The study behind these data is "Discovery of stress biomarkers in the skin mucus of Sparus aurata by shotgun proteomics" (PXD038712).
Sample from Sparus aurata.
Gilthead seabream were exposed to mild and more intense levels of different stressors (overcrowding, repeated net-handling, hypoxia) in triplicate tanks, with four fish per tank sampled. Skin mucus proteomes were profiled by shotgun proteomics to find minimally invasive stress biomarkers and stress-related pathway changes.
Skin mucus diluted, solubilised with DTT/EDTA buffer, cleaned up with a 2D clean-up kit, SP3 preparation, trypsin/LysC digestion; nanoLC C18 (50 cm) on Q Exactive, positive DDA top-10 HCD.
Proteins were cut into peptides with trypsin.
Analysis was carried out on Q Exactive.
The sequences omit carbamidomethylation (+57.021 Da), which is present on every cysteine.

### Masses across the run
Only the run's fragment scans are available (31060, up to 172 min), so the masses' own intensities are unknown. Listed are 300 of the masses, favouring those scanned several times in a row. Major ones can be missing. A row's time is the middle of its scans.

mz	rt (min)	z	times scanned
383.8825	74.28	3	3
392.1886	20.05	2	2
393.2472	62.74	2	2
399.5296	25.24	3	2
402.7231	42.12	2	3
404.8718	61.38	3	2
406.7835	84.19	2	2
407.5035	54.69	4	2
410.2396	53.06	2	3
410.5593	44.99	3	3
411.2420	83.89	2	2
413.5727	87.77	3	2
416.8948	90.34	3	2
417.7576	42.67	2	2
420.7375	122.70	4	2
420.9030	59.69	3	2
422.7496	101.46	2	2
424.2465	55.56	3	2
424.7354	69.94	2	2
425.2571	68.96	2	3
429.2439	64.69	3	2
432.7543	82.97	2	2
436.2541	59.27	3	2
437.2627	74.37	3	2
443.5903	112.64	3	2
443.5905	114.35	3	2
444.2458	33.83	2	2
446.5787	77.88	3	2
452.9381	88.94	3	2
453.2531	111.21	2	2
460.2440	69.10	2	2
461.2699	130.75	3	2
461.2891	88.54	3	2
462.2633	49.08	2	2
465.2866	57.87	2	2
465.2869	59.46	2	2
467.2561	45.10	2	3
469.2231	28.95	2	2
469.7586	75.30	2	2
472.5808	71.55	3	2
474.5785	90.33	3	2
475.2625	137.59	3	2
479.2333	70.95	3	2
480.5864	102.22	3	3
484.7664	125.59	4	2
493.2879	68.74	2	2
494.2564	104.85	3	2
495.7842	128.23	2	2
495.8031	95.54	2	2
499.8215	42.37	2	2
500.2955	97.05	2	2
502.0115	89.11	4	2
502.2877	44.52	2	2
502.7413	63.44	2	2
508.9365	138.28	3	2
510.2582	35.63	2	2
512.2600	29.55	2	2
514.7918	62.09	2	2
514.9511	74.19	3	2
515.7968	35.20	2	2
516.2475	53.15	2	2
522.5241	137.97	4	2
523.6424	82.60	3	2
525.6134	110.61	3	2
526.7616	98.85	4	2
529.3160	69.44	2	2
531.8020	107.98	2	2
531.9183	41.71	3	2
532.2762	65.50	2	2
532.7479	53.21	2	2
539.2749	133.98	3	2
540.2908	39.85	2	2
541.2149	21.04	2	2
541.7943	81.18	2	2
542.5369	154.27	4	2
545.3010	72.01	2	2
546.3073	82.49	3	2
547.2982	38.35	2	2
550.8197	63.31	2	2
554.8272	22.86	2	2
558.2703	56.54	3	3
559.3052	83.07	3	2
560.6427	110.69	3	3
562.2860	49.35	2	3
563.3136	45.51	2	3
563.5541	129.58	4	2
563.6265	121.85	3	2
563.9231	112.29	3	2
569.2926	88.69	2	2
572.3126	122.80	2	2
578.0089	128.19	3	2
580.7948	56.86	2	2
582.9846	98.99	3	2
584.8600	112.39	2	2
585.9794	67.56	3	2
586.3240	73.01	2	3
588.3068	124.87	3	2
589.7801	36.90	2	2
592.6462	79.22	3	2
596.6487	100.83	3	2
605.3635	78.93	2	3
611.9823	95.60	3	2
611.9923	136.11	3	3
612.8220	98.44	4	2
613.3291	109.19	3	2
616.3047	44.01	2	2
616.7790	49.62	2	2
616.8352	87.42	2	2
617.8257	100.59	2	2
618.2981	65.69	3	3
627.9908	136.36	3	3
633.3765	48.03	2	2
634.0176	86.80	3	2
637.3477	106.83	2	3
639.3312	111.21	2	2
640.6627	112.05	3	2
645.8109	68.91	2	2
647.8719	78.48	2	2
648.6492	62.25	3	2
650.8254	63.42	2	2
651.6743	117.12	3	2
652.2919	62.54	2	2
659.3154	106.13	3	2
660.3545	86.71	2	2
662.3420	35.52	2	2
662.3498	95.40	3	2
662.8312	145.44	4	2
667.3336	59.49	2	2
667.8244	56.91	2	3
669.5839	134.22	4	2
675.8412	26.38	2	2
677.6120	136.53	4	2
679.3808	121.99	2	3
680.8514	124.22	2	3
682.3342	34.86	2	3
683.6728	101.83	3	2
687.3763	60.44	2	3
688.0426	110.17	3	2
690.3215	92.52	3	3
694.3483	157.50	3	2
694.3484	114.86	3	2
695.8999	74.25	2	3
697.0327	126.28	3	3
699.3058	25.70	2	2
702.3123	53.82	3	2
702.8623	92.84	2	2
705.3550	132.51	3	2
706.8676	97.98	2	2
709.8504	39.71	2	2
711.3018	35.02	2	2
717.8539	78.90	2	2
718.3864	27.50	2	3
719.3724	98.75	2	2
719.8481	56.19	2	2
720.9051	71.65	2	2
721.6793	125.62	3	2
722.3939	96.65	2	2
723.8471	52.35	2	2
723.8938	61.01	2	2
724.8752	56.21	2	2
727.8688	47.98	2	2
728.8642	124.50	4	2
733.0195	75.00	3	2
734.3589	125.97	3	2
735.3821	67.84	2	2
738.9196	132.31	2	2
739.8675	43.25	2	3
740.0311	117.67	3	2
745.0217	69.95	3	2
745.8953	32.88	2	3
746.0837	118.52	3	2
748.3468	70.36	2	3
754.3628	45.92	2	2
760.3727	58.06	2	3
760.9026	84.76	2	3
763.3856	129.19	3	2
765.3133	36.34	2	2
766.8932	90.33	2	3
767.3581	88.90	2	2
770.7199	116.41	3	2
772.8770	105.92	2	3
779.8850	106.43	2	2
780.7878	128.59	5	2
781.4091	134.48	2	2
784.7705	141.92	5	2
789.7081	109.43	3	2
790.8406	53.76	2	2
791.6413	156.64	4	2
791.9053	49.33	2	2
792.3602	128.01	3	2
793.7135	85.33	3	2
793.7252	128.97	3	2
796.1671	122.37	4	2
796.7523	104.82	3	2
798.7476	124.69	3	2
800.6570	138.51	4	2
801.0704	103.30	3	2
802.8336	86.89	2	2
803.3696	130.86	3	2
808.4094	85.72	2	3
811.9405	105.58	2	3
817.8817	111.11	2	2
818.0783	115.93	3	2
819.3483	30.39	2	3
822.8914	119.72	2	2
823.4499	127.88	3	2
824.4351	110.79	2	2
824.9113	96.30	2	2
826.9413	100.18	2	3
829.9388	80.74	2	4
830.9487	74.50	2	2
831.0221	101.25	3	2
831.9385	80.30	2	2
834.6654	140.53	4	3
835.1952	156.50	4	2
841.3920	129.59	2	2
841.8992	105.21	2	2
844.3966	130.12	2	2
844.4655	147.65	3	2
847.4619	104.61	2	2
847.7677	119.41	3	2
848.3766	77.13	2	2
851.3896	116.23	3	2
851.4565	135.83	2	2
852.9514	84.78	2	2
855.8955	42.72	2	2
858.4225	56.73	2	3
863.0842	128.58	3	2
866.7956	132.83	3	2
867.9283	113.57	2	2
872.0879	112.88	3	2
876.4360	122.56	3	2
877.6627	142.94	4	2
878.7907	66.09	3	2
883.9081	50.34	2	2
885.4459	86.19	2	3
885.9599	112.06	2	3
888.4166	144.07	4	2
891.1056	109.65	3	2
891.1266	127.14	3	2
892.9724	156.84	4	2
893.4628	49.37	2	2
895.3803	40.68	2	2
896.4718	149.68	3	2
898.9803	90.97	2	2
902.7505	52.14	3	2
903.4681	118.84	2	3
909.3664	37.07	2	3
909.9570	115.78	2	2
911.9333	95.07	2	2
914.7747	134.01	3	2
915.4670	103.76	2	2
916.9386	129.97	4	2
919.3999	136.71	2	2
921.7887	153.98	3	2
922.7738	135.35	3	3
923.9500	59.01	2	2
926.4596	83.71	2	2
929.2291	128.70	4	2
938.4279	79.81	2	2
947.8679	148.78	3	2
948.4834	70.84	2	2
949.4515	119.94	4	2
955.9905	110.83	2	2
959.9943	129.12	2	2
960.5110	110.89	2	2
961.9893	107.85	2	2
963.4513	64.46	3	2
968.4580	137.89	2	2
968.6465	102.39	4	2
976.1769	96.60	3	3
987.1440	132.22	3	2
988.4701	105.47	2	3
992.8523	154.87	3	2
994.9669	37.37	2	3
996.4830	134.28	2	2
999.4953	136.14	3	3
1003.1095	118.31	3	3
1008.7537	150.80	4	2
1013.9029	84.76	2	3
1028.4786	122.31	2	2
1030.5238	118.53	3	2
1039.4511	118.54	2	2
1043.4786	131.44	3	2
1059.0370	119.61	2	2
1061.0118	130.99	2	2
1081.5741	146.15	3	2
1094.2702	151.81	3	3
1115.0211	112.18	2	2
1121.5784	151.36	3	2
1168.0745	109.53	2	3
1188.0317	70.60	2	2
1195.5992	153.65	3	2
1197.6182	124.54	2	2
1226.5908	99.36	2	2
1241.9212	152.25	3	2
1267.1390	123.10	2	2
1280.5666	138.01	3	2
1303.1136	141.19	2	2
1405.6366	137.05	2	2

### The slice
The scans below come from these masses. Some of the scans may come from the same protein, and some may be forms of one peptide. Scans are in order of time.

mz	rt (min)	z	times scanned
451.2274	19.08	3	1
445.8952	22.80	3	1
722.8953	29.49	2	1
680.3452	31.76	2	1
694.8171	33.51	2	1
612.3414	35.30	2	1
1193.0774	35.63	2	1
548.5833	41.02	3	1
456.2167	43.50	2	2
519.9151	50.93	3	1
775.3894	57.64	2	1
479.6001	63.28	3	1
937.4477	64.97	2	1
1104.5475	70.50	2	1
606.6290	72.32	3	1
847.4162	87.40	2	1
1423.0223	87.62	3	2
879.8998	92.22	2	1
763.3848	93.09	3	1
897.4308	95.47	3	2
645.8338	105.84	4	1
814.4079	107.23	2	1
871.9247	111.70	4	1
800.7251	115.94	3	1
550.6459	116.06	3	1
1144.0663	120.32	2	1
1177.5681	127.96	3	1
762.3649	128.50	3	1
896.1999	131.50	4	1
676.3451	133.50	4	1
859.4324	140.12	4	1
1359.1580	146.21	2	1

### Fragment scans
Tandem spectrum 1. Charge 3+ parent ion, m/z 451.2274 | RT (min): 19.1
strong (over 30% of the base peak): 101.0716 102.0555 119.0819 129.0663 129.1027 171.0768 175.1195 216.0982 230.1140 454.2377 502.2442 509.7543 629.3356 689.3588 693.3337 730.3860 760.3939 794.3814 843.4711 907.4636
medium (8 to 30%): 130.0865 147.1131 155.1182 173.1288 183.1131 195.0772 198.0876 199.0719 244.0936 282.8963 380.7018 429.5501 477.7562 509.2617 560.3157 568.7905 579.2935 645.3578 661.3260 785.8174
Peaks accounted for: 175.1195 -> y1 | 579.2935 -> y4 | 693.3337 -> y5 | 794.3814 -> y6 | 907.4636 -> y7 | 454.2377 -> y7^2 | 568.7905 -> y9^2 | 216.0982 -> b2 | 629.3356 -> y5-CH4SO | 730.3860 -> y6-CH4SO | 843.4711 -> y7-CH4SO | 509.2617 -> y8-H2O^2 | 509.7543 -> y8-NH3^2 | 198.0876 -> b2-H2O | 199.0719 -> b2-NH3 | 101.0716 -> imm Q | 102.0555 -> imm E
Ranking:
#1 TNTQLTNEM[Oxidation]KR (99%)

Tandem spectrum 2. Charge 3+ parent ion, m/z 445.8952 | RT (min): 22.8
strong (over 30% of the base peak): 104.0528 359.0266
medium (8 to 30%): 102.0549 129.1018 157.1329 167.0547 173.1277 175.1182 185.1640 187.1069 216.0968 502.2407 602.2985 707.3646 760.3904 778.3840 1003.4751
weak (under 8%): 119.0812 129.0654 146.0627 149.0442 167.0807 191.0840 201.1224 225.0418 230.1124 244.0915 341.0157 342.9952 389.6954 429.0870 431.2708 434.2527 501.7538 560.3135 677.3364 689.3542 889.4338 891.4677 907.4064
Relative to scan 1, this peptide measures about 16.00 Da lighter. Recurring here: scan 1's b2 and y1. Shifted by that mass: scan 1's y5 to 677.3364, y6 to 778.3840, y7 to 891.4677.
Peaks accounted for: 175.1182 -> y1 | 434.2527 -> y3 | 677.3364 -> y5 | 778.3840 -> y6 | 389.6954 -> y6^2 | 891.4677 -> y7 | 216.0968 -> b2 | 501.7538 -> y8-NH3^2 | 102.0549 -> imm E | 104.0528 -> imm M
Ranking:
#1 TNTQLTNEMKR (99%)
Probably co-isolated: MSINEAEEQRK, 3+, precursor 445.55. Ions: 431.2708 -> y3 | 560.3135 -> y4 | 689.3542 -> y5 | 760.3904 -> y6 | 889.4338 -> y7 | 1003.4751 -> y8

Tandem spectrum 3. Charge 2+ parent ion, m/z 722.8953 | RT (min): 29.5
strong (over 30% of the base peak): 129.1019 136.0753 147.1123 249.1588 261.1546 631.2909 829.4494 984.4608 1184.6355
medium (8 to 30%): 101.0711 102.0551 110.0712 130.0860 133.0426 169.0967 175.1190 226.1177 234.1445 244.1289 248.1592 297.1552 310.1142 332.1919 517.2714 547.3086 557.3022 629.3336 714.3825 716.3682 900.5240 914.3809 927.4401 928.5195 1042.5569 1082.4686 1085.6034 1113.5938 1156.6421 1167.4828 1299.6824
Peaks accounted for: 147.1123 -> y1 | 261.1546 -> y2 | 332.1919 -> y3 | 517.2714 -> y5 | 629.3336 -> b6 | 716.3682 -> b7 | 829.4494 -> b8 | 928.5195 -> b9 | 1042.5569 -> b10 | 1113.5938 -> b11 | 557.3022 -> b11^2 | 1184.6355 -> b12 | 129.1019 -> y1-H2O | 130.0860 -> y1-NH3 | 244.1289 -> y2-NH3 | 900.5240 -> a9 | 1085.6034 -> a11 | 1156.6421 -> a12 | 714.3825 -> precursor-NH3^2
Ranking:
#1 SRANTVSLVNAANK (99%)

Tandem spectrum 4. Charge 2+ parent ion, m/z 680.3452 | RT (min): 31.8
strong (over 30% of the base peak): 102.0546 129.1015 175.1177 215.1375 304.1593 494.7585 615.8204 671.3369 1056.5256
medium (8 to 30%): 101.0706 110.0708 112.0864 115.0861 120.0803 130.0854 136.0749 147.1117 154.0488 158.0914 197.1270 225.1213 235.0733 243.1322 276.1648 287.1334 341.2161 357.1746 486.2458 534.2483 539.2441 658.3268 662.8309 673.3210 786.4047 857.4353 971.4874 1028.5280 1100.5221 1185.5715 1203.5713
Peaks accounted for: 175.1177 -> y1 | 304.1593 -> y2 | 534.2483 -> y4 | 494.7585 -> y8^2 | 615.8204 -> y10^2 | 243.1322 -> b2 | 1056.5256 -> b9 | 1185.5715 -> b10 | 158.0914 -> y1-NH3 | 287.1334 -> y2-NH3 | 673.3210 -> y5-NH3 | 786.4047 -> y6-NH3 | 857.4353 -> y7-NH3 | 971.4874 -> y8-NH3 | 486.2458 -> y8-NH3^2 | 1100.5221 -> y9-NH3 | 225.1213 -> b2-H2O | 539.2441 -> b5-H2O | 102.0546 -> a1 | 215.1375 -> a2 | 1028.5280 -> a9 | 671.3369 -> precursor-H2O^2 | 357.1746 -> internal LEN | 112.0864 -> imm R-NH3
Ranking:
#1 ELENALRTEER (99%)

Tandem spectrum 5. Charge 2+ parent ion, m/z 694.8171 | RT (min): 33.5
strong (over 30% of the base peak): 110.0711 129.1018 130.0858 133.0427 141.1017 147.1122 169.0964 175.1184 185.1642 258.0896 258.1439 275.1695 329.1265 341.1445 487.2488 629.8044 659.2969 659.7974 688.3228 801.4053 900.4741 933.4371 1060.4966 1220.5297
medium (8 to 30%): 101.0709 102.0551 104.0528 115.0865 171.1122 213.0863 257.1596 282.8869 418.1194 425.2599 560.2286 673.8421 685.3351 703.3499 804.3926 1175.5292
Peaks accounted for: 147.1122 -> y1 | 275.1695 -> y2 | 487.2488 -> y4 | 688.3228 -> y6 | 801.4053 -> y7 | 900.4741 -> y8 | 1060.4966 -> y9 | 1220.5297 -> y10 | 659.2969 -> y11^2 | 169.0964 -> b2 | 329.1265 -> b3 | 129.1018 -> y1-H2O | 130.0858 -> y1-NH3 | 257.1596 -> y2-H2O | 258.1439 -> y2-NH3 | 141.1017 -> a2 | 213.0863 -> internal PD | 258.0896 -> internal PC | 341.1445 -> internal PDQ | 418.1194 -> internal PCC | 101.0709 -> imm Q | 133.0427 -> imm C(cam) | 659.7974 -> y11^2 13C
Ranking:
#1 APCCVLSNPDQK (99%)

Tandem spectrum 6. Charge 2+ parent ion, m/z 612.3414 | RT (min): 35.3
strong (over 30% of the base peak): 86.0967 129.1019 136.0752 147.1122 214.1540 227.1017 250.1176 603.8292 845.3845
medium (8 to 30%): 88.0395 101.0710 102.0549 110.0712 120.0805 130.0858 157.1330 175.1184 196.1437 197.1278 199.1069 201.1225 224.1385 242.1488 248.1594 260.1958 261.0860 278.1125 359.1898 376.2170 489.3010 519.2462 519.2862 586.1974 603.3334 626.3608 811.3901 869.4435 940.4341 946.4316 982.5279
Peaks accounted for: 147.1122 -> y1 | 248.1594 -> y2 | 376.2170 -> y3 | 489.3010 -> y4 | 626.3608 -> y5 | 869.4435 -> y7 | 982.5279 -> y8 | 242.1488 -> b2 | 129.1019 -> y1-H2O | 130.0858 -> y1-NH3 | 359.1898 -> y3-NH3 | 224.1385 -> b2-H2O | 101.0710 -> a1 | 214.1540 -> a2 | 603.3334 -> precursor-H2O^2 | 603.8292 -> precursor-NH3^2 | 86.0967 -> imm L/I | 88.0395 -> imm D | 110.0712 -> imm H
Ranking:
#1 QLLDQHLQTK (99%)

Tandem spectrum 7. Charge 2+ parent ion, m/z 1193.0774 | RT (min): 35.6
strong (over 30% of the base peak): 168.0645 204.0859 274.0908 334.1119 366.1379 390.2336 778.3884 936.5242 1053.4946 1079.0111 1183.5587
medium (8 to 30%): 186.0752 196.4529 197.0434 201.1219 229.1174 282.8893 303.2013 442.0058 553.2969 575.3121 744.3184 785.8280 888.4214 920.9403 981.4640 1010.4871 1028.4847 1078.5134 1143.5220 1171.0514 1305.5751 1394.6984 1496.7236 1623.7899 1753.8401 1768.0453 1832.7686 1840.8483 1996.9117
Peaks accounted for: none
Ranking: no peptide assigned

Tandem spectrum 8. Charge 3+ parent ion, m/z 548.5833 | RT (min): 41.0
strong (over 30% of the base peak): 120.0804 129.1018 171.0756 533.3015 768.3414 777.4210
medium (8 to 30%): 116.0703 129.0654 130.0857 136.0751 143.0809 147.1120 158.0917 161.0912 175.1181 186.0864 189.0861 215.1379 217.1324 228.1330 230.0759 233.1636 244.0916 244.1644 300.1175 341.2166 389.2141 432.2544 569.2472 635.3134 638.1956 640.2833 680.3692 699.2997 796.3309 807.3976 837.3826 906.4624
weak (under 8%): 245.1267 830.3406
Peaks accounted for: 175.1181 -> y1 | 699.2997 -> y5 | 830.3406 -> y6 | 228.1330 -> b2 | 158.0917 -> y1-NH3
Ranking:
#1 INELTDQMEEEHR (90%)
Probably co-isolated: STEPFTTGVR, 2+, precursor 547.78. Ions: 189.0861 -> b2 | 432.2544 -> y4 | 533.3015 -> y5 | 680.3692 -> y6 | 777.4210 -> y7 | 906.4624 -> y8

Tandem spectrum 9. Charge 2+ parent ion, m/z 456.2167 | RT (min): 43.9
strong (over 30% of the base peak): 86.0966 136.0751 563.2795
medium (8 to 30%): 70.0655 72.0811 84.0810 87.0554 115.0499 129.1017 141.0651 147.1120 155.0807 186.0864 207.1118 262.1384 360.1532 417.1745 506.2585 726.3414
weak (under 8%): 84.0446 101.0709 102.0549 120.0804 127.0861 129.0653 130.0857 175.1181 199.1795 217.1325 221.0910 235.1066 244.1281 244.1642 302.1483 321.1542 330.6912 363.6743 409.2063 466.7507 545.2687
Peaks accounted for: 147.1120 -> y1 | 262.1384 -> y2 | 409.2063 -> y3 | 506.2585 -> y4 | 563.2795 -> y5 | 726.3414 -> y6 | 363.6743 -> y6^2 | 115.0499 -> b2 | 186.0864 -> b3 | 129.1017 -> y1-H2O | 130.0857 -> y1-NH3 | 244.1281 -> y2-H2O | 545.2687 -> y5-H2O | 87.0554 -> a2 | 101.0709 -> internal GA-CO | 127.0861 -> internal GP-CO | 129.0653 -> internal GA | 155.0807 -> internal GP | 207.1118 -> internal AY-CO | 221.0910 -> internal YG | 235.1066 -> internal AY | 302.1483 -> internal GPF | 360.1532 -> internal PFD | 417.1745 -> internal GPFD | 70.0655 -> imm P | 84.0810 -> imm K-NH3 | 120.0804 -> imm F | 136.0751 -> imm Y
Ranking:
#1 GGAYGPFDK (99%)

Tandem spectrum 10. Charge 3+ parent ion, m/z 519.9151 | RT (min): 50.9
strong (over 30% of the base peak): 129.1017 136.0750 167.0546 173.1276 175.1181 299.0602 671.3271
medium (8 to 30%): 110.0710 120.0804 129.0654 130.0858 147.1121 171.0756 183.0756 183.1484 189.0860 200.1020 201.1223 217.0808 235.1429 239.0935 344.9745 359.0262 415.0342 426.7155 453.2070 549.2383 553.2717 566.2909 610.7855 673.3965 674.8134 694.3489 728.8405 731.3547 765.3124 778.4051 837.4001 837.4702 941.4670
Peaks accounted for: 175.1181 -> y1 | 453.2070 -> y3 | 566.2909 -> y4 | 694.3489 -> y5 | 671.3271 -> y11^2 | 728.8405 -> y12^2 | 217.0808 -> b2 | 765.3124 -> b7 | 189.0860 -> a2 | 136.0750 -> imm Y
Ranking:
#1 TDGGRYDVQLYDR (99%)

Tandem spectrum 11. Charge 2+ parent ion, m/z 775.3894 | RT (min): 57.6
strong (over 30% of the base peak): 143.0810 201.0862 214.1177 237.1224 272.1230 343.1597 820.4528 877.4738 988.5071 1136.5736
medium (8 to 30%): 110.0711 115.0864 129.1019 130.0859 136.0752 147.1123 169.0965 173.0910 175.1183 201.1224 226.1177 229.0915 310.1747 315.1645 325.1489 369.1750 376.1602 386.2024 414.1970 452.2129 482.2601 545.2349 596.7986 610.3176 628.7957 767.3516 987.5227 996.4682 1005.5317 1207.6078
Peaks accounted for: 147.1123 -> y1 | 310.1747 -> y2 | 482.2601 -> y4 | 610.3176 -> y5 | 820.4528 -> y7 | 877.4738 -> y8 | 1005.5317 -> y9 | 1136.5736 -> y10 | 1207.6078 -> y11 | 143.0810 -> b2 | 214.1177 -> b3 | 343.1597 -> b4 | 414.1970 -> b5 | 545.2349 -> b6 | 129.1019 -> y1-H2O | 130.0859 -> y1-NH3 | 987.5227 -> y9-H2O | 988.5071 -> y9-NH3 | 325.1489 -> b4-H2O | 115.0864 -> a2 | 315.1645 -> a4 | 386.2024 -> a5 | 173.0910 -> internal TA | 201.0862 -> internal AE | 272.1230 -> internal AAE | 136.0752 -> imm Y
Ranking:
#1 AAAEAMQGPIQTAYK (99%)

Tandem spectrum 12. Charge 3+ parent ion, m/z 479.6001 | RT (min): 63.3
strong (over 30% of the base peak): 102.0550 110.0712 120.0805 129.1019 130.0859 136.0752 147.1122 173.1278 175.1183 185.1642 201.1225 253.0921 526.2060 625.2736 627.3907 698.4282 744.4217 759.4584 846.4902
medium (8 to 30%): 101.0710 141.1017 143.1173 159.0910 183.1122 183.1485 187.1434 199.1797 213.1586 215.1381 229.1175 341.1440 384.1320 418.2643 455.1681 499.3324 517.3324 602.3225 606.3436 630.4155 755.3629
Peaks accounted for: 147.1122 -> y1 | 499.3324 -> y4 | 627.3907 -> y5 | 698.4282 -> y6 | 253.0921 -> b2 | 384.1320 -> b3 | 455.1681 -> b4 | 526.2060 -> b5 | 625.2736 -> b6 | 129.1019 -> y1-H2O | 130.0859 -> y1-NH3 | 101.0710 -> imm Q | 110.0712 -> imm H
Ranking:
#1 DHMAAVLAQVRPK selected as M+1 (99%)

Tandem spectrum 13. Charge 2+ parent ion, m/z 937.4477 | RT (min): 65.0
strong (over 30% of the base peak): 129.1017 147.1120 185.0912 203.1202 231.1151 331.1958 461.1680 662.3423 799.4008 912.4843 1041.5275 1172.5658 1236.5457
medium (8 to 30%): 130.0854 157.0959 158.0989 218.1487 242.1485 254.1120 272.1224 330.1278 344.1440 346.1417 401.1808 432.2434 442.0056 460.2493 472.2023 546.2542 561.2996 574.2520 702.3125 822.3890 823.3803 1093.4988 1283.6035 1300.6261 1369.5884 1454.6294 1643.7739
Peaks accounted for: 147.1120 -> y1 | 218.1487 -> y2 | 460.2493 -> y4 | 561.2996 -> y5 | 662.3423 -> y6 | 799.4008 -> y7 | 912.4843 -> y8 | 1041.5275 -> y9 | 1172.5658 -> y10 | 1300.6261 -> y11 | 1643.7739 -> y14 | 822.3890 -> y14^2 | 231.1151 -> b2 | 346.1417 -> b3 | 461.1680 -> b4 | 574.2520 -> b5 | 702.3125 -> b6 | 129.1017 -> y1-H2O | 130.0854 -> y1-NH3 | 1283.6035 -> y11-NH3 | 203.1202 -> a2 | 546.2542 -> a5 | 242.1485 -> internal LQ | 330.1278 -> internal VDD | 344.1440 -> internal DDL | 472.2023 -> internal DDLQ
Ranking:
#1 MVDDLQMELHTTNQAK (90%)

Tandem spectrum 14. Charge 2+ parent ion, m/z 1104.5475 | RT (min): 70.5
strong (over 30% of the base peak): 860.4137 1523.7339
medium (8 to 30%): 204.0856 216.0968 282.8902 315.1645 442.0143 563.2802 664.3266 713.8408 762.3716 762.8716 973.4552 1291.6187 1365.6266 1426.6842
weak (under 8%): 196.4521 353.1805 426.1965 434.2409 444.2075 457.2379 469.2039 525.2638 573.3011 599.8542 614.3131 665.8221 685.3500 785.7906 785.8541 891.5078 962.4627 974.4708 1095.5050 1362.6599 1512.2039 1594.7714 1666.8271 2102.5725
Peaks accounted for: 860.4137 -> y8 | 1426.6842 -> y14 | 713.8408 -> y14^2 | 1523.7339 -> y15 | 762.3716 -> y15^2 | 1594.7714 -> y16 | 444.2075 -> b4 | 614.3131 -> b6 | 685.3500 -> b7 | 426.1965 -> b4-H2O | 525.2638 -> b5-H2O | 216.0968 -> internal SQ | 315.1645 -> internal VSQ | 434.2409 -> internal PPPAA | 563.2802 -> internal PPPAAE | 762.8716 -> y15^2 13C
Ranking:
#1 EVSQVAAPPPAAETPPDSSVMK (60%)

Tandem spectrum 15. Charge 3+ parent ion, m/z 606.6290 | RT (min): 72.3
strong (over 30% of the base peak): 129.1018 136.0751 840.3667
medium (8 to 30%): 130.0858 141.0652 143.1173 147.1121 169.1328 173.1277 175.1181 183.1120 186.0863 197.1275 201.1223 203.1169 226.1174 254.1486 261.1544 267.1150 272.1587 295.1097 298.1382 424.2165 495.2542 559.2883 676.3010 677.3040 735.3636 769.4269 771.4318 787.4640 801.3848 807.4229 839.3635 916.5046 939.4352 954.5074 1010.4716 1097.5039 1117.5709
Peaks accounted for: 147.1121 -> y1 | 261.1544 -> y2 | 424.2165 -> y3 | 495.2542 -> y4 | 735.3636 -> y13^2 | 186.0863 -> b3 | 129.1018 -> y1-H2O | 130.0858 -> y1-NH3 | 136.0751 -> imm Y
Ranking:
#1 GGAYGPFDKDTTLAYNK (90%)

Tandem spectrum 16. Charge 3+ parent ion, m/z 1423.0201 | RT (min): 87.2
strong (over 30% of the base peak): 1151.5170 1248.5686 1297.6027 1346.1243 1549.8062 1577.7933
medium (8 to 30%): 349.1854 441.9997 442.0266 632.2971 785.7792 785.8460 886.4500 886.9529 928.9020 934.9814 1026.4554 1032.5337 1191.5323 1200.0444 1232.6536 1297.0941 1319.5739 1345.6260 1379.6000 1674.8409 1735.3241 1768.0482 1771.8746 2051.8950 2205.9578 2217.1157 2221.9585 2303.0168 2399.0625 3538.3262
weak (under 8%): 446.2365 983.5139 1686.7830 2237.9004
Peaks accounted for: none
Ranking: unidentified

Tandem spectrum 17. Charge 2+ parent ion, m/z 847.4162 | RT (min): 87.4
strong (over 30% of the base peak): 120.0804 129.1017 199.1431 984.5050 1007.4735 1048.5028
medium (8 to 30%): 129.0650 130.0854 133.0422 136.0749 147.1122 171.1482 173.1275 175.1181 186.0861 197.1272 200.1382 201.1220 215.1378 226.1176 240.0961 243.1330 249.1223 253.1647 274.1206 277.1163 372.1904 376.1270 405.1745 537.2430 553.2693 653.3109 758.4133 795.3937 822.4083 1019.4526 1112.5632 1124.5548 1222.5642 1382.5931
Peaks accounted for: 175.1181 -> y1 | 553.2693 -> y5 | 795.3937 -> y7 | 1007.4735 -> y9 | 1222.5642 -> y11 | 1382.5931 -> y12 | 199.1431 -> b2 | 171.1482 -> a2 | 376.1270 -> internal CSQ | 120.0804 -> imm F | 133.0422 -> imm C(cam)
Ranking:
#1 VVLCSQPDLESGFSR (99%)

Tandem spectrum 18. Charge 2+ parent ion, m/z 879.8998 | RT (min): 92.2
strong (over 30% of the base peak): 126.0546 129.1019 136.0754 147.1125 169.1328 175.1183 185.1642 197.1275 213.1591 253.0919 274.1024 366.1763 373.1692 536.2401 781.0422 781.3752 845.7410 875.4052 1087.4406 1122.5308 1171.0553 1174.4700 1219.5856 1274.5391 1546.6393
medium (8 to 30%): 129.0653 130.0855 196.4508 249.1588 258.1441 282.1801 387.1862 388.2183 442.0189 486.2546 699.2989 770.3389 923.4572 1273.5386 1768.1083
Peaks accounted for: 147.1125 -> y1 | 536.2401 -> y4 | 699.2989 -> y5 | 770.3389 -> y6 | 1087.4406 -> y9 | 1174.4700 -> y10 | 1273.5386 -> y11 | 1546.6393 -> y14 | 213.1591 -> b2 | 486.2546 -> b5 | 129.1019 -> y1-H2O | 130.0855 -> y1-NH3 | 258.1441 -> y2-H2O | 282.1801 -> b3-H2O | 185.1642 -> a2 | 274.1024 -> internal SDA | 373.1692 -> internal VSDA | 136.0754 -> imm Y | 1274.5391 -> y11 13C
Ranking:
#1 LVSDAVSGEMAYEMEK (99%)

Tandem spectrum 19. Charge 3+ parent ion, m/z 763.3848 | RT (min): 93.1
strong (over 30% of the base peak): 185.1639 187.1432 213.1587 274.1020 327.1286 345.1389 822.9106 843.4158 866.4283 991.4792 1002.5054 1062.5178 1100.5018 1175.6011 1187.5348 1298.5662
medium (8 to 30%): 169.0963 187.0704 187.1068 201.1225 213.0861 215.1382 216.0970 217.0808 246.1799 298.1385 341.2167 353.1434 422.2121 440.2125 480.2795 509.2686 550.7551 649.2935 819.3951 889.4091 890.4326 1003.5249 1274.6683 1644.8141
Peaks accounted for: 480.2795 -> y4 | 819.3951 -> y7 | 890.4326 -> y8 | 991.4792 -> y9 | 1062.5178 -> y10 | 1175.6011 -> y11 | 1274.6683 -> y12 | 1644.8141 -> y16 | 822.9106 -> y16^2 | 866.4283 -> y17^2 | 187.1068 -> b2 | 169.0963 -> b2-H2O | 298.1385 -> b3-H2O | 274.1020 -> internal SEG | 345.1389 -> internal SEGA
Ranking:
#1 VSEGALSPDGTVLATASHDGYIK (90%)

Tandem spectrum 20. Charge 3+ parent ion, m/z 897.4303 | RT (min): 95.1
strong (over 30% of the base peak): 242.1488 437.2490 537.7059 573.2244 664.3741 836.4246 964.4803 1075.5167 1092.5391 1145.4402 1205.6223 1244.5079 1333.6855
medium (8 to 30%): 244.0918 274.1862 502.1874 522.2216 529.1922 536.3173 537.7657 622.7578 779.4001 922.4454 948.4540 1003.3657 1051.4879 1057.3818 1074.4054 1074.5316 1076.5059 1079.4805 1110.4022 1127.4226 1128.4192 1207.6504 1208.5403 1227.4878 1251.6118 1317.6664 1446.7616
Peaks accounted for: 274.1862 -> y2 | 437.2490 -> y3 | 536.3173 -> y4 | 664.3741 -> y5 | 779.4001 -> y6 | 836.4246 -> y7 | 964.4803 -> y8 | 1092.5391 -> y9 | 1205.6223 -> y10 | 1333.6855 -> y11 | 1446.7616 -> y12 | 1003.3657 -> b11 | 1074.4054 -> b12 | 1145.4402 -> b13 | 1244.5079 -> b14 | 1074.5316 -> y9-H2O | 1075.5167 -> y9-NH3 | 537.7657 -> y9-H2O^2 | 529.1922 -> b6-NH3 | 1057.3818 -> b12-NH3 | 1127.4226 -> b13-H2O | 1128.4192 -> b13-NH3 | 1227.4878 -> b14-NH3 | 242.1488 -> internal LQ | 244.0918 -> internal DQ
Ranking:
#1 TGSDNADNGGNAAVLQLQQGDQVYVR (99%)

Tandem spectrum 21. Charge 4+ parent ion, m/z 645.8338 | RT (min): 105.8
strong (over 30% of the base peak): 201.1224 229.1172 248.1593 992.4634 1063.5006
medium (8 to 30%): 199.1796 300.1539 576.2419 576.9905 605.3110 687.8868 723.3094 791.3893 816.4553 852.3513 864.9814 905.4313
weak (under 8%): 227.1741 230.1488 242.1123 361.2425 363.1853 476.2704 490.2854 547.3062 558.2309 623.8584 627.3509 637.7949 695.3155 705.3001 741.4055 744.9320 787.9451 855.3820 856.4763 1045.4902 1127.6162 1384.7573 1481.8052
Peaks accounted for: 248.1593 -> y2 | 363.1853 -> y3 | 476.2704 -> y4 | 547.3062 -> y5 | 623.8584 -> y11^2 | 687.8868 -> y12^2 | 787.9451 -> y14^2 | 816.4553 -> y15^2 | 864.9814 -> y16^2 | 576.9905 -> y16^3 | 576.2419 -> b5 | 723.3094 -> b6 | 852.3513 -> b7 | 230.1488 -> y2-H2O | 856.4763 -> y16-NH3^2 | 558.2309 -> b5-H2O | 705.3001 -> b6-H2O | 695.3155 -> a6 | 242.1123 -> internal PGS
Ranking:
#1 KACESFEPGSIQYRPIGIALDTK (99%)
Probably co-isolated: DIASNWDELTK, 2+, precursor 646.31. Ions: 229.1172 -> b2 | 300.1539 -> b3 | 361.2425 -> y3 | 490.2854 -> y4 | 605.3110 -> y5 | 791.3893 -> y6 | 905.4313 -> y7 | 992.4634 -> y8 | 1063.5006 -> y9

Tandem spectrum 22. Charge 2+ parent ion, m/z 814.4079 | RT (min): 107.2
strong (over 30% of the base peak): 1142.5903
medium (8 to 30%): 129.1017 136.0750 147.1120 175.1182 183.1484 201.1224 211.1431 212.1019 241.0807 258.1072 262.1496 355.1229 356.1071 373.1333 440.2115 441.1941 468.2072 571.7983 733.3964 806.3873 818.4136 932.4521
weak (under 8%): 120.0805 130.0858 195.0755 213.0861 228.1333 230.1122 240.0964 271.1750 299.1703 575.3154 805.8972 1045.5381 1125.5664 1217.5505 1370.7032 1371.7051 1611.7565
Peaks accounted for: 175.1182 -> y1 | 262.1496 -> y2 | 575.3154 -> y5 | 818.4136 -> y7 | 932.4521 -> y8 | 1045.5381 -> y9 | 1142.5903 -> y10 | 571.7983 -> y10^2 | 1370.7032 -> y12 | 258.1072 -> b2 | 373.1333 -> b3 | 1125.5664 -> y10-NH3 | 240.0964 -> b2-H2O | 241.0807 -> b2-NH3 | 355.1229 -> b3-H2O | 356.1071 -> b3-NH3 | 468.2072 -> b4-H2O | 230.1122 -> a2 | 805.8972 -> precursor-NH3^2 | 183.1484 -> internal IP-CO | 211.1431 -> internal IP | 228.1333 -> internal IN | 1371.7051 -> y12 13C
Ranking:
#1 QEDIPINGWAIESR (99%)

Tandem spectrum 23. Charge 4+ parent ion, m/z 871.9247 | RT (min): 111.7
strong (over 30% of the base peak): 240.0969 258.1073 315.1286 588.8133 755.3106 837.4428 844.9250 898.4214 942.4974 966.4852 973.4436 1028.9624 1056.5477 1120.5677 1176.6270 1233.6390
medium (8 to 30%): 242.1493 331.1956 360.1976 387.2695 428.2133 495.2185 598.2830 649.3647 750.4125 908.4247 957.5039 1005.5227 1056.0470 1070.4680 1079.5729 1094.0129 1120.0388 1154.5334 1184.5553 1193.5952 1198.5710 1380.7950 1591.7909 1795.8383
Peaks accounted for: none
Ranking: no reliable match

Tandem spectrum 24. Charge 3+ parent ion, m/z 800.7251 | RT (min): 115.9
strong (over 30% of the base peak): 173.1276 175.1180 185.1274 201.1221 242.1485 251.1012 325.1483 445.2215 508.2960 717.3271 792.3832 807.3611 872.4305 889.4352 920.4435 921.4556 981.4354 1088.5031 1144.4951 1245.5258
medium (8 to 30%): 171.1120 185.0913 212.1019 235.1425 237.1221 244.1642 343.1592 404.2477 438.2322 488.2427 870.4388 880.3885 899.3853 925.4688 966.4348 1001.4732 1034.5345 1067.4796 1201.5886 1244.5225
Peaks accounted for: 175.1180 -> y1 | 488.2427 -> y4 | 807.3611 -> y7 | 920.4435 -> y8 | 185.1274 -> b2 | 925.4688 -> b11 | 1201.5886 -> y12-NH3
Ranking:
#1 LANPGSGSAGLPCGGALLSMTPSER (90%)
Probably co-isolated: TPEQCPSVVSLLSESYNPHVR, 3+, precursor 800.39. Ions: 508.2960 -> y4 | 872.4305 -> y7 | 899.3853 -> b8 | 1001.4732 -> y8 | 1088.5031 -> y9

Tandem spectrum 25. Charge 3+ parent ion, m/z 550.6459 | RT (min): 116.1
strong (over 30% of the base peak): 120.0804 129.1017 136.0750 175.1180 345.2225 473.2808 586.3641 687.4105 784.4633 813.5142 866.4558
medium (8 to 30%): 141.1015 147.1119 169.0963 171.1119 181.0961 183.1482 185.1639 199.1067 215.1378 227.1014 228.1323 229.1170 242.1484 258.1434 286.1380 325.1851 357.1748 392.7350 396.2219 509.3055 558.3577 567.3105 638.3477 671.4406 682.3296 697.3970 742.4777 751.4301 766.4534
Peaks accounted for: none
Ranking: no reliable match
Seems to contain ions of: DGIAALGLLQK, 2+, precursor 549.83. Ions: 147.1119 -> y1 | 286.1380 -> b3 | 357.1748 -> b4 | 558.3577 -> y5 | 671.4406 -> y6 | 742.4777 -> y7 | 813.5142 -> y8

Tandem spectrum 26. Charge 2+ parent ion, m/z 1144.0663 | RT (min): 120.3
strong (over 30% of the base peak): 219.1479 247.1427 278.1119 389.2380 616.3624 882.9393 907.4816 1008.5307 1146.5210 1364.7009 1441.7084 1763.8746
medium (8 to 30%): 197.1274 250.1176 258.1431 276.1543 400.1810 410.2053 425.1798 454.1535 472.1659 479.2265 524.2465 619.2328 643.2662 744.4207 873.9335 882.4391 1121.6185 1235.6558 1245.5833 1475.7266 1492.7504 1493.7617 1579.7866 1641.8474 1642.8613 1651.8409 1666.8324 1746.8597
Peaks accounted for: none
Ranking: unknown

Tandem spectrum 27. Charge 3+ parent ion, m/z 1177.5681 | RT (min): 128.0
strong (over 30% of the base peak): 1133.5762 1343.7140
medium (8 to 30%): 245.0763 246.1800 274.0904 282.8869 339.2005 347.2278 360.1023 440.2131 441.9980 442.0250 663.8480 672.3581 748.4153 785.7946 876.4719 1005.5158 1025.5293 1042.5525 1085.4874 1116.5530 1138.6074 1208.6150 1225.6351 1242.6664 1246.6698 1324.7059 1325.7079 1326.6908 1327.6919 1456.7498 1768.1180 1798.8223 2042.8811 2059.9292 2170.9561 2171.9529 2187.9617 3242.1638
Peaks accounted for: 246.1800 -> y2 | 347.2278 -> y3 | 748.4153 -> y7 | 876.4719 -> y8 | 1005.5158 -> y9 | 1133.5762 -> y10 | 1246.6698 -> y11 | 1343.7140 -> y12 | 672.3581 -> y12^2 | 1042.5525 -> b9 | 1242.6664 -> b11 | 1456.7498 -> b13 | 2059.9292 -> b18 | 2187.9617 -> b19 | 1116.5530 -> y10-NH3 | 1325.7079 -> y12-H2O | 1326.6908 -> y12-NH3 | 663.8480 -> y12-NH3^2 | 2171.9529 -> y19-H2O | 440.2131 -> b4-H2O | 1025.5293 -> b9-NH3 | 1138.6074 -> b10-NH3 | 1225.6351 -> b11-NH3 | 1324.7059 -> b12-NH3 | 1798.8223 -> b16-NH3 | 2042.8811 -> b18-NH3 | 2170.9561 -> b19-NH3 | 1085.4874 -> b19-H2O^2 | 245.0763 -> internal DE | 339.2005 -> internal QPL | 360.1023 -> internal DDE | 1327.6919 -> y12-NH3 13C
Ranking:
#1 QTLDSLRLDLSVDDEDEDQPLQEQTNSVTKV (90%)

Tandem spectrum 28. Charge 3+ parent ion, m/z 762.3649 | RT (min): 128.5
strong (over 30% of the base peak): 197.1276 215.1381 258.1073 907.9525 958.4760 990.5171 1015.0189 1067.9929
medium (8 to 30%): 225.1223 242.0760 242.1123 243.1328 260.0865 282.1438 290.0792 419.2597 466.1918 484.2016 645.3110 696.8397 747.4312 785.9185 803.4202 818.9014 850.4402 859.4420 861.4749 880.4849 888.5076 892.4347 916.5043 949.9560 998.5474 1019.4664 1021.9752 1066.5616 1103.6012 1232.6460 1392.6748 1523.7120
Peaks accounted for: 419.2597 -> y4 | 747.4312 -> y8 | 861.4749 -> y9 | 990.5171 -> y10 | 1103.6012 -> y11 | 1232.6460 -> y12 | 1392.6748 -> y13 | 696.8397 -> y13^2 | 1523.7120 -> y14 | 818.9014 -> y15^2 | 892.4347 -> y16^2 | 949.9560 -> y17^2 | 1021.9752 -> y19^2 | 243.1328 -> b2 | 225.1223 -> b2-H2O | 282.1438 -> b3-H2O | 484.2016 -> b5-H2O | 215.1381 -> a2 | 242.0760 -> internal GSD-H2O | 260.0865 -> internal GSD | 290.0792 -> internal CE
Ranking:
#1 EIGSDFLMCEIENGGTLGSKK (99%)

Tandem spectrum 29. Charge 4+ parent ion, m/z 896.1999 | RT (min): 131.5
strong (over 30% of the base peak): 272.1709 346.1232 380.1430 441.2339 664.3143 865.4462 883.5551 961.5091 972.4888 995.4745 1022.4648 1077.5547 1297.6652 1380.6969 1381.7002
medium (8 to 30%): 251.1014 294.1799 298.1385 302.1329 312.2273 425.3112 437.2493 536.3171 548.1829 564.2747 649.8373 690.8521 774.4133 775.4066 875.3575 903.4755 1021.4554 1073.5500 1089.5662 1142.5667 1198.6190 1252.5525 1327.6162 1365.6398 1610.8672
Peaks accounted for: 272.1709 -> y2 | 775.4066 -> y6 | 961.5091 -> y8 | 1089.5662 -> y9 | 1380.6969 -> y12 | 690.8521 -> y12^2 | 972.4888 -> y17^2 | 1077.5547 -> y19^2 | 1198.6190 -> y21^2 | 1297.6652 -> y23^2 | 865.4462 -> y23^3 | 875.3575 -> b8 | 298.1385 -> b3-H2O | 302.1329 -> internal SDV | 346.1232 -> internal SEE | 441.2339 -> internal PTLE | 564.2747 -> internal PSHEI | 1381.7002 -> y12 13C
Ranking:
#1 EVSEESDVIPTLEPLPSHEIPGHQSVFINEPR (90%)

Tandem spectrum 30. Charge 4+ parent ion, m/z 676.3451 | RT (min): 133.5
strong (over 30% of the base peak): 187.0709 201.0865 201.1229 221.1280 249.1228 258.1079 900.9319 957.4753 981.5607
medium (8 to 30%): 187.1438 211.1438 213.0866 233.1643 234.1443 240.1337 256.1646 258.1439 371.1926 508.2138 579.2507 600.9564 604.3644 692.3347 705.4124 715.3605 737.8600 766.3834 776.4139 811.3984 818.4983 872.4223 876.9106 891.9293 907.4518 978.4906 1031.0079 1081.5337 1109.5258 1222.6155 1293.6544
Peaks accounted for: 234.1443 -> y2 | 604.3644 -> y5 | 776.4139 -> y7 | 907.4518 -> y8 | 978.4906 -> y9 | 1109.5258 -> y10 | 1222.6155 -> y11 | 1293.6544 -> y12 | 766.3834 -> y14^2 | 872.4223 -> y16^2 | 900.9319 -> y17^2 | 600.9564 -> y17^3 | 957.4753 -> y18^2 | 1031.0079 -> y19^2 | 1081.5337 -> y20^2 | 256.1646 -> b3 | 891.9293 -> y17-H2O^2 | 187.0709 -> internal EG | 201.0865 -> internal AE | 201.1229 -> internal VT | 213.0866 -> internal PD | 221.1280 -> internal TF-CO | 240.1337 -> internal GVT-H2O | 249.1228 -> internal TF | 258.1079 -> internal AEG | 258.1439 -> internal GVT
Ranking:
#1 LAAEGVTFIGPDTHAIMAMGDKIESK (99%)

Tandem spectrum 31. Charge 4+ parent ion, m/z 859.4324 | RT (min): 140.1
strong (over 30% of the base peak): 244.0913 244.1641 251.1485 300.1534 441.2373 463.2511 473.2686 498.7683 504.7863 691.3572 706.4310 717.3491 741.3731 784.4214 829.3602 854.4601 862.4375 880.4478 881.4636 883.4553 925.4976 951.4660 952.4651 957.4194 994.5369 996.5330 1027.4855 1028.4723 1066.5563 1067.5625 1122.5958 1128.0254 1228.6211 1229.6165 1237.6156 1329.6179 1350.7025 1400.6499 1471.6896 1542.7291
Peaks accounted for: 829.3602 -> y7 | 957.4194 -> y8 | 1028.4723 -> y9 | 1329.6179 -> y12 | 1400.6499 -> y13 | 1471.6896 -> y14 | 1542.7291 -> y15 | 1027.4855 -> y20^2 | 1128.0254 -> y23^2 | 300.1534 -> b3 | 741.3731 -> b7 | 854.4601 -> b8 | 925.4976 -> b9 | 996.5330 -> b10 | 1067.5625 -> b11
Ranking:
#1 IADLEAQLAAALGGSPNTQAAAASTLAQSHEEAEK (90%)

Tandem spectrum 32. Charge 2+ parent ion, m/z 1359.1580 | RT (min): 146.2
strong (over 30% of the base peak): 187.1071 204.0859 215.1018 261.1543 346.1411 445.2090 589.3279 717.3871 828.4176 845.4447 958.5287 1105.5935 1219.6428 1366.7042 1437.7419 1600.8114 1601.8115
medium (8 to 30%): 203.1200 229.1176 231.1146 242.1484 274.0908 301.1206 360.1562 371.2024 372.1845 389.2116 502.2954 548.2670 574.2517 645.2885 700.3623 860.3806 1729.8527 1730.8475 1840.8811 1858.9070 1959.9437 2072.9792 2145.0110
Peaks accounted for: 261.1543 -> y2 | 389.2116 -> y3 | 502.2954 -> y4 | 589.3279 -> y5 | 717.3871 -> y6 | 845.4447 -> y7 | 958.5287 -> y8 | 1105.5935 -> y9 | 1219.6428 -> y10 | 1366.7042 -> y11 | 1437.7419 -> y12 | 1600.8114 -> y13 | 1729.8527 -> y14 | 2072.9792 -> y17 | 215.1018 -> b2 | 346.1411 -> b3 | 445.2090 -> b4 | 574.2517 -> b5 | 645.2885 -> b6 | 860.3806 -> b8 | 371.2024 -> y3-H2O | 372.1845 -> y3-NH3 | 700.3623 -> y6-NH3 | 828.4176 -> y7-NH3 | 1840.8811 -> y15-NH3 | 187.1071 -> a2 | 203.1200 -> internal VM-CO | 229.1176 -> internal VE | 231.1146 -> internal VM | 242.1484 -> internal LQ | 360.1562 -> internal MVE | 1601.8115 -> y13 13C | 1730.8475 -> y14 13C
Ranking:
#1 DVMVEANTQEYAFNFLQQSLQNK (90%)

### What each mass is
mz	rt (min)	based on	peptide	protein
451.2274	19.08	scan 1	TNTQLTNEM[Oxidation]KR	Myosin tail domain-containing protein (A0A671VLB5)
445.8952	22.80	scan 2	TNTQLTNEMKR	Myosin tail domain-containing protein (A0A671VLB5)
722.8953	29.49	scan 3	SRANTVSLVNAANK	Thyroxine-binding globulin (A0A671VUD3)
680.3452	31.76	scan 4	ELENALRTEER	Myosin tail domain-containing protein (A0A671VLB5)
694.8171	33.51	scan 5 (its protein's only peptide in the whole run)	APCCVLSNPDQK	NFIX (rests on one peptide)
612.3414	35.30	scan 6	QLLDQHLQTK	Myosin tail domain-containing protein (A0A671VLB5)
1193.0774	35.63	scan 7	unknown	-
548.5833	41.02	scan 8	INELTDQMEEEHR	Myosin tail domain-containing protein (A0A671VLB5)
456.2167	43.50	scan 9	GGAYGPFDK	Complement C1q-like protein 4 (A0A671VX03)
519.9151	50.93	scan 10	TDGGRYDVQLYDR	SEC23IP
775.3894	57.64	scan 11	AAAEAMQGPIQTAYK	EDC4
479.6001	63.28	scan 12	DHMAAVLAQVRPK selected as M+1	EDC4
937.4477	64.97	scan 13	MVDDLQMELHTTNQAK	Myosin tail domain-containing protein (A0A671VLB5)
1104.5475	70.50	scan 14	EVSQVAAPPPAAETPPDSSVMK (uncertain)	SEC23IP, if the peptide is right
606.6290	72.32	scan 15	GGAYGPFDKDTTLAYNK	Complement C1q-like protein 4 (A0A671VX03)
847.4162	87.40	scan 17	VVLCSQPDLESGFSR	CPSF2
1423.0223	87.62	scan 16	unknown	-
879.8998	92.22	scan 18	LVSDAVSGEMAYEMEK	NUP160
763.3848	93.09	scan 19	VSEGALSPDGTVLATASHDGYIK	EDC4
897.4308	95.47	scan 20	TGSDNADNGGNAAVLQLQQGDQVYVR	Complement C1q-like protein 4 (A0A671VX03)
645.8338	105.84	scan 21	KACESFEPGSIQYRPIGIALDTK	PKM
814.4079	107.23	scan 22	QEDIPINGWAIESR	PCCA
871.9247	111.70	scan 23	unknown	-
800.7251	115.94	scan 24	LANPGSGSAGLPCGGALLSMTPSER	UBAP1
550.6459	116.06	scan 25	unknown	-
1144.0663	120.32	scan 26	unknown	-
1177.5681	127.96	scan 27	QTLDSLRLDLSVDDEDEDQPLQEQTNSVTKV	Myosin tail domain-containing protein (A0A671VLB5)
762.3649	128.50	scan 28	EIGSDFLMCEIENGGTLGSKK	PKM
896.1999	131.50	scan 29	EVSEESDVIPTLEPLPSHEIPGHQSVFINEPR	CPSF2
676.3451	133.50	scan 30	LAAEGVTFIGPDTHAIMAMGDKIESK	PCCA
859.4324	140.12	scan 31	IADLEAQLAAALGGSPNTQAAAASTLAQSHEEAEK	PPP1R21
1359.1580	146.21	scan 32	DVMVEANTQEYAFNFLQQSLQNK	Myosin tail domain-containing protein (A0A671VLB5)

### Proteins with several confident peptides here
- Scans 1, 2, 4, 6, 8, 13, 27 and 32: 7 peptides of Myosin tail domain-containing protein (LOC115593208, A0A671VLB5). These scans cover residues 634-644, 675-697, 841-856, 955-965, 981-993, 1047-1056 and 1065-1095 of its 1095 residues.
- Scans 9, 15 and 20: 3 peptides of Complement C1q-like protein 4 (LOC115589661, A0A671VX03). These scans cover residues 18-34 and 91-116 of its 138 residues.
- Scans 11, 12 and 19: 3 peptides of Enhancer of mRNA-decapping protein 4 (EDC4, A0A671V9L7). These scans cover residues 303-325, 1096-1110 and 1351-1363 of its 1393 residues.
- Scans 17 and 29: 2 peptides of Cleavage and polyadenylation specificity factor subunit 2 (CPSF2, A0A671TW40). These scans cover residues 325-339 and 694-725 of its 787 residues.
- Scans 21 and 28: 2 peptides of Pyruvate kinase (PKM, A0A671VT28). These scans cover residues 115-137 and 209-229 of its 553 residues.
- Scans 22 and 30: 2 peptides of Propionyl-CoA carboxylase alpha chain, mitochondrial (PCCA, A0A671W3Z5). These scans cover residues 152-177 and 382-395 of its 715 residues.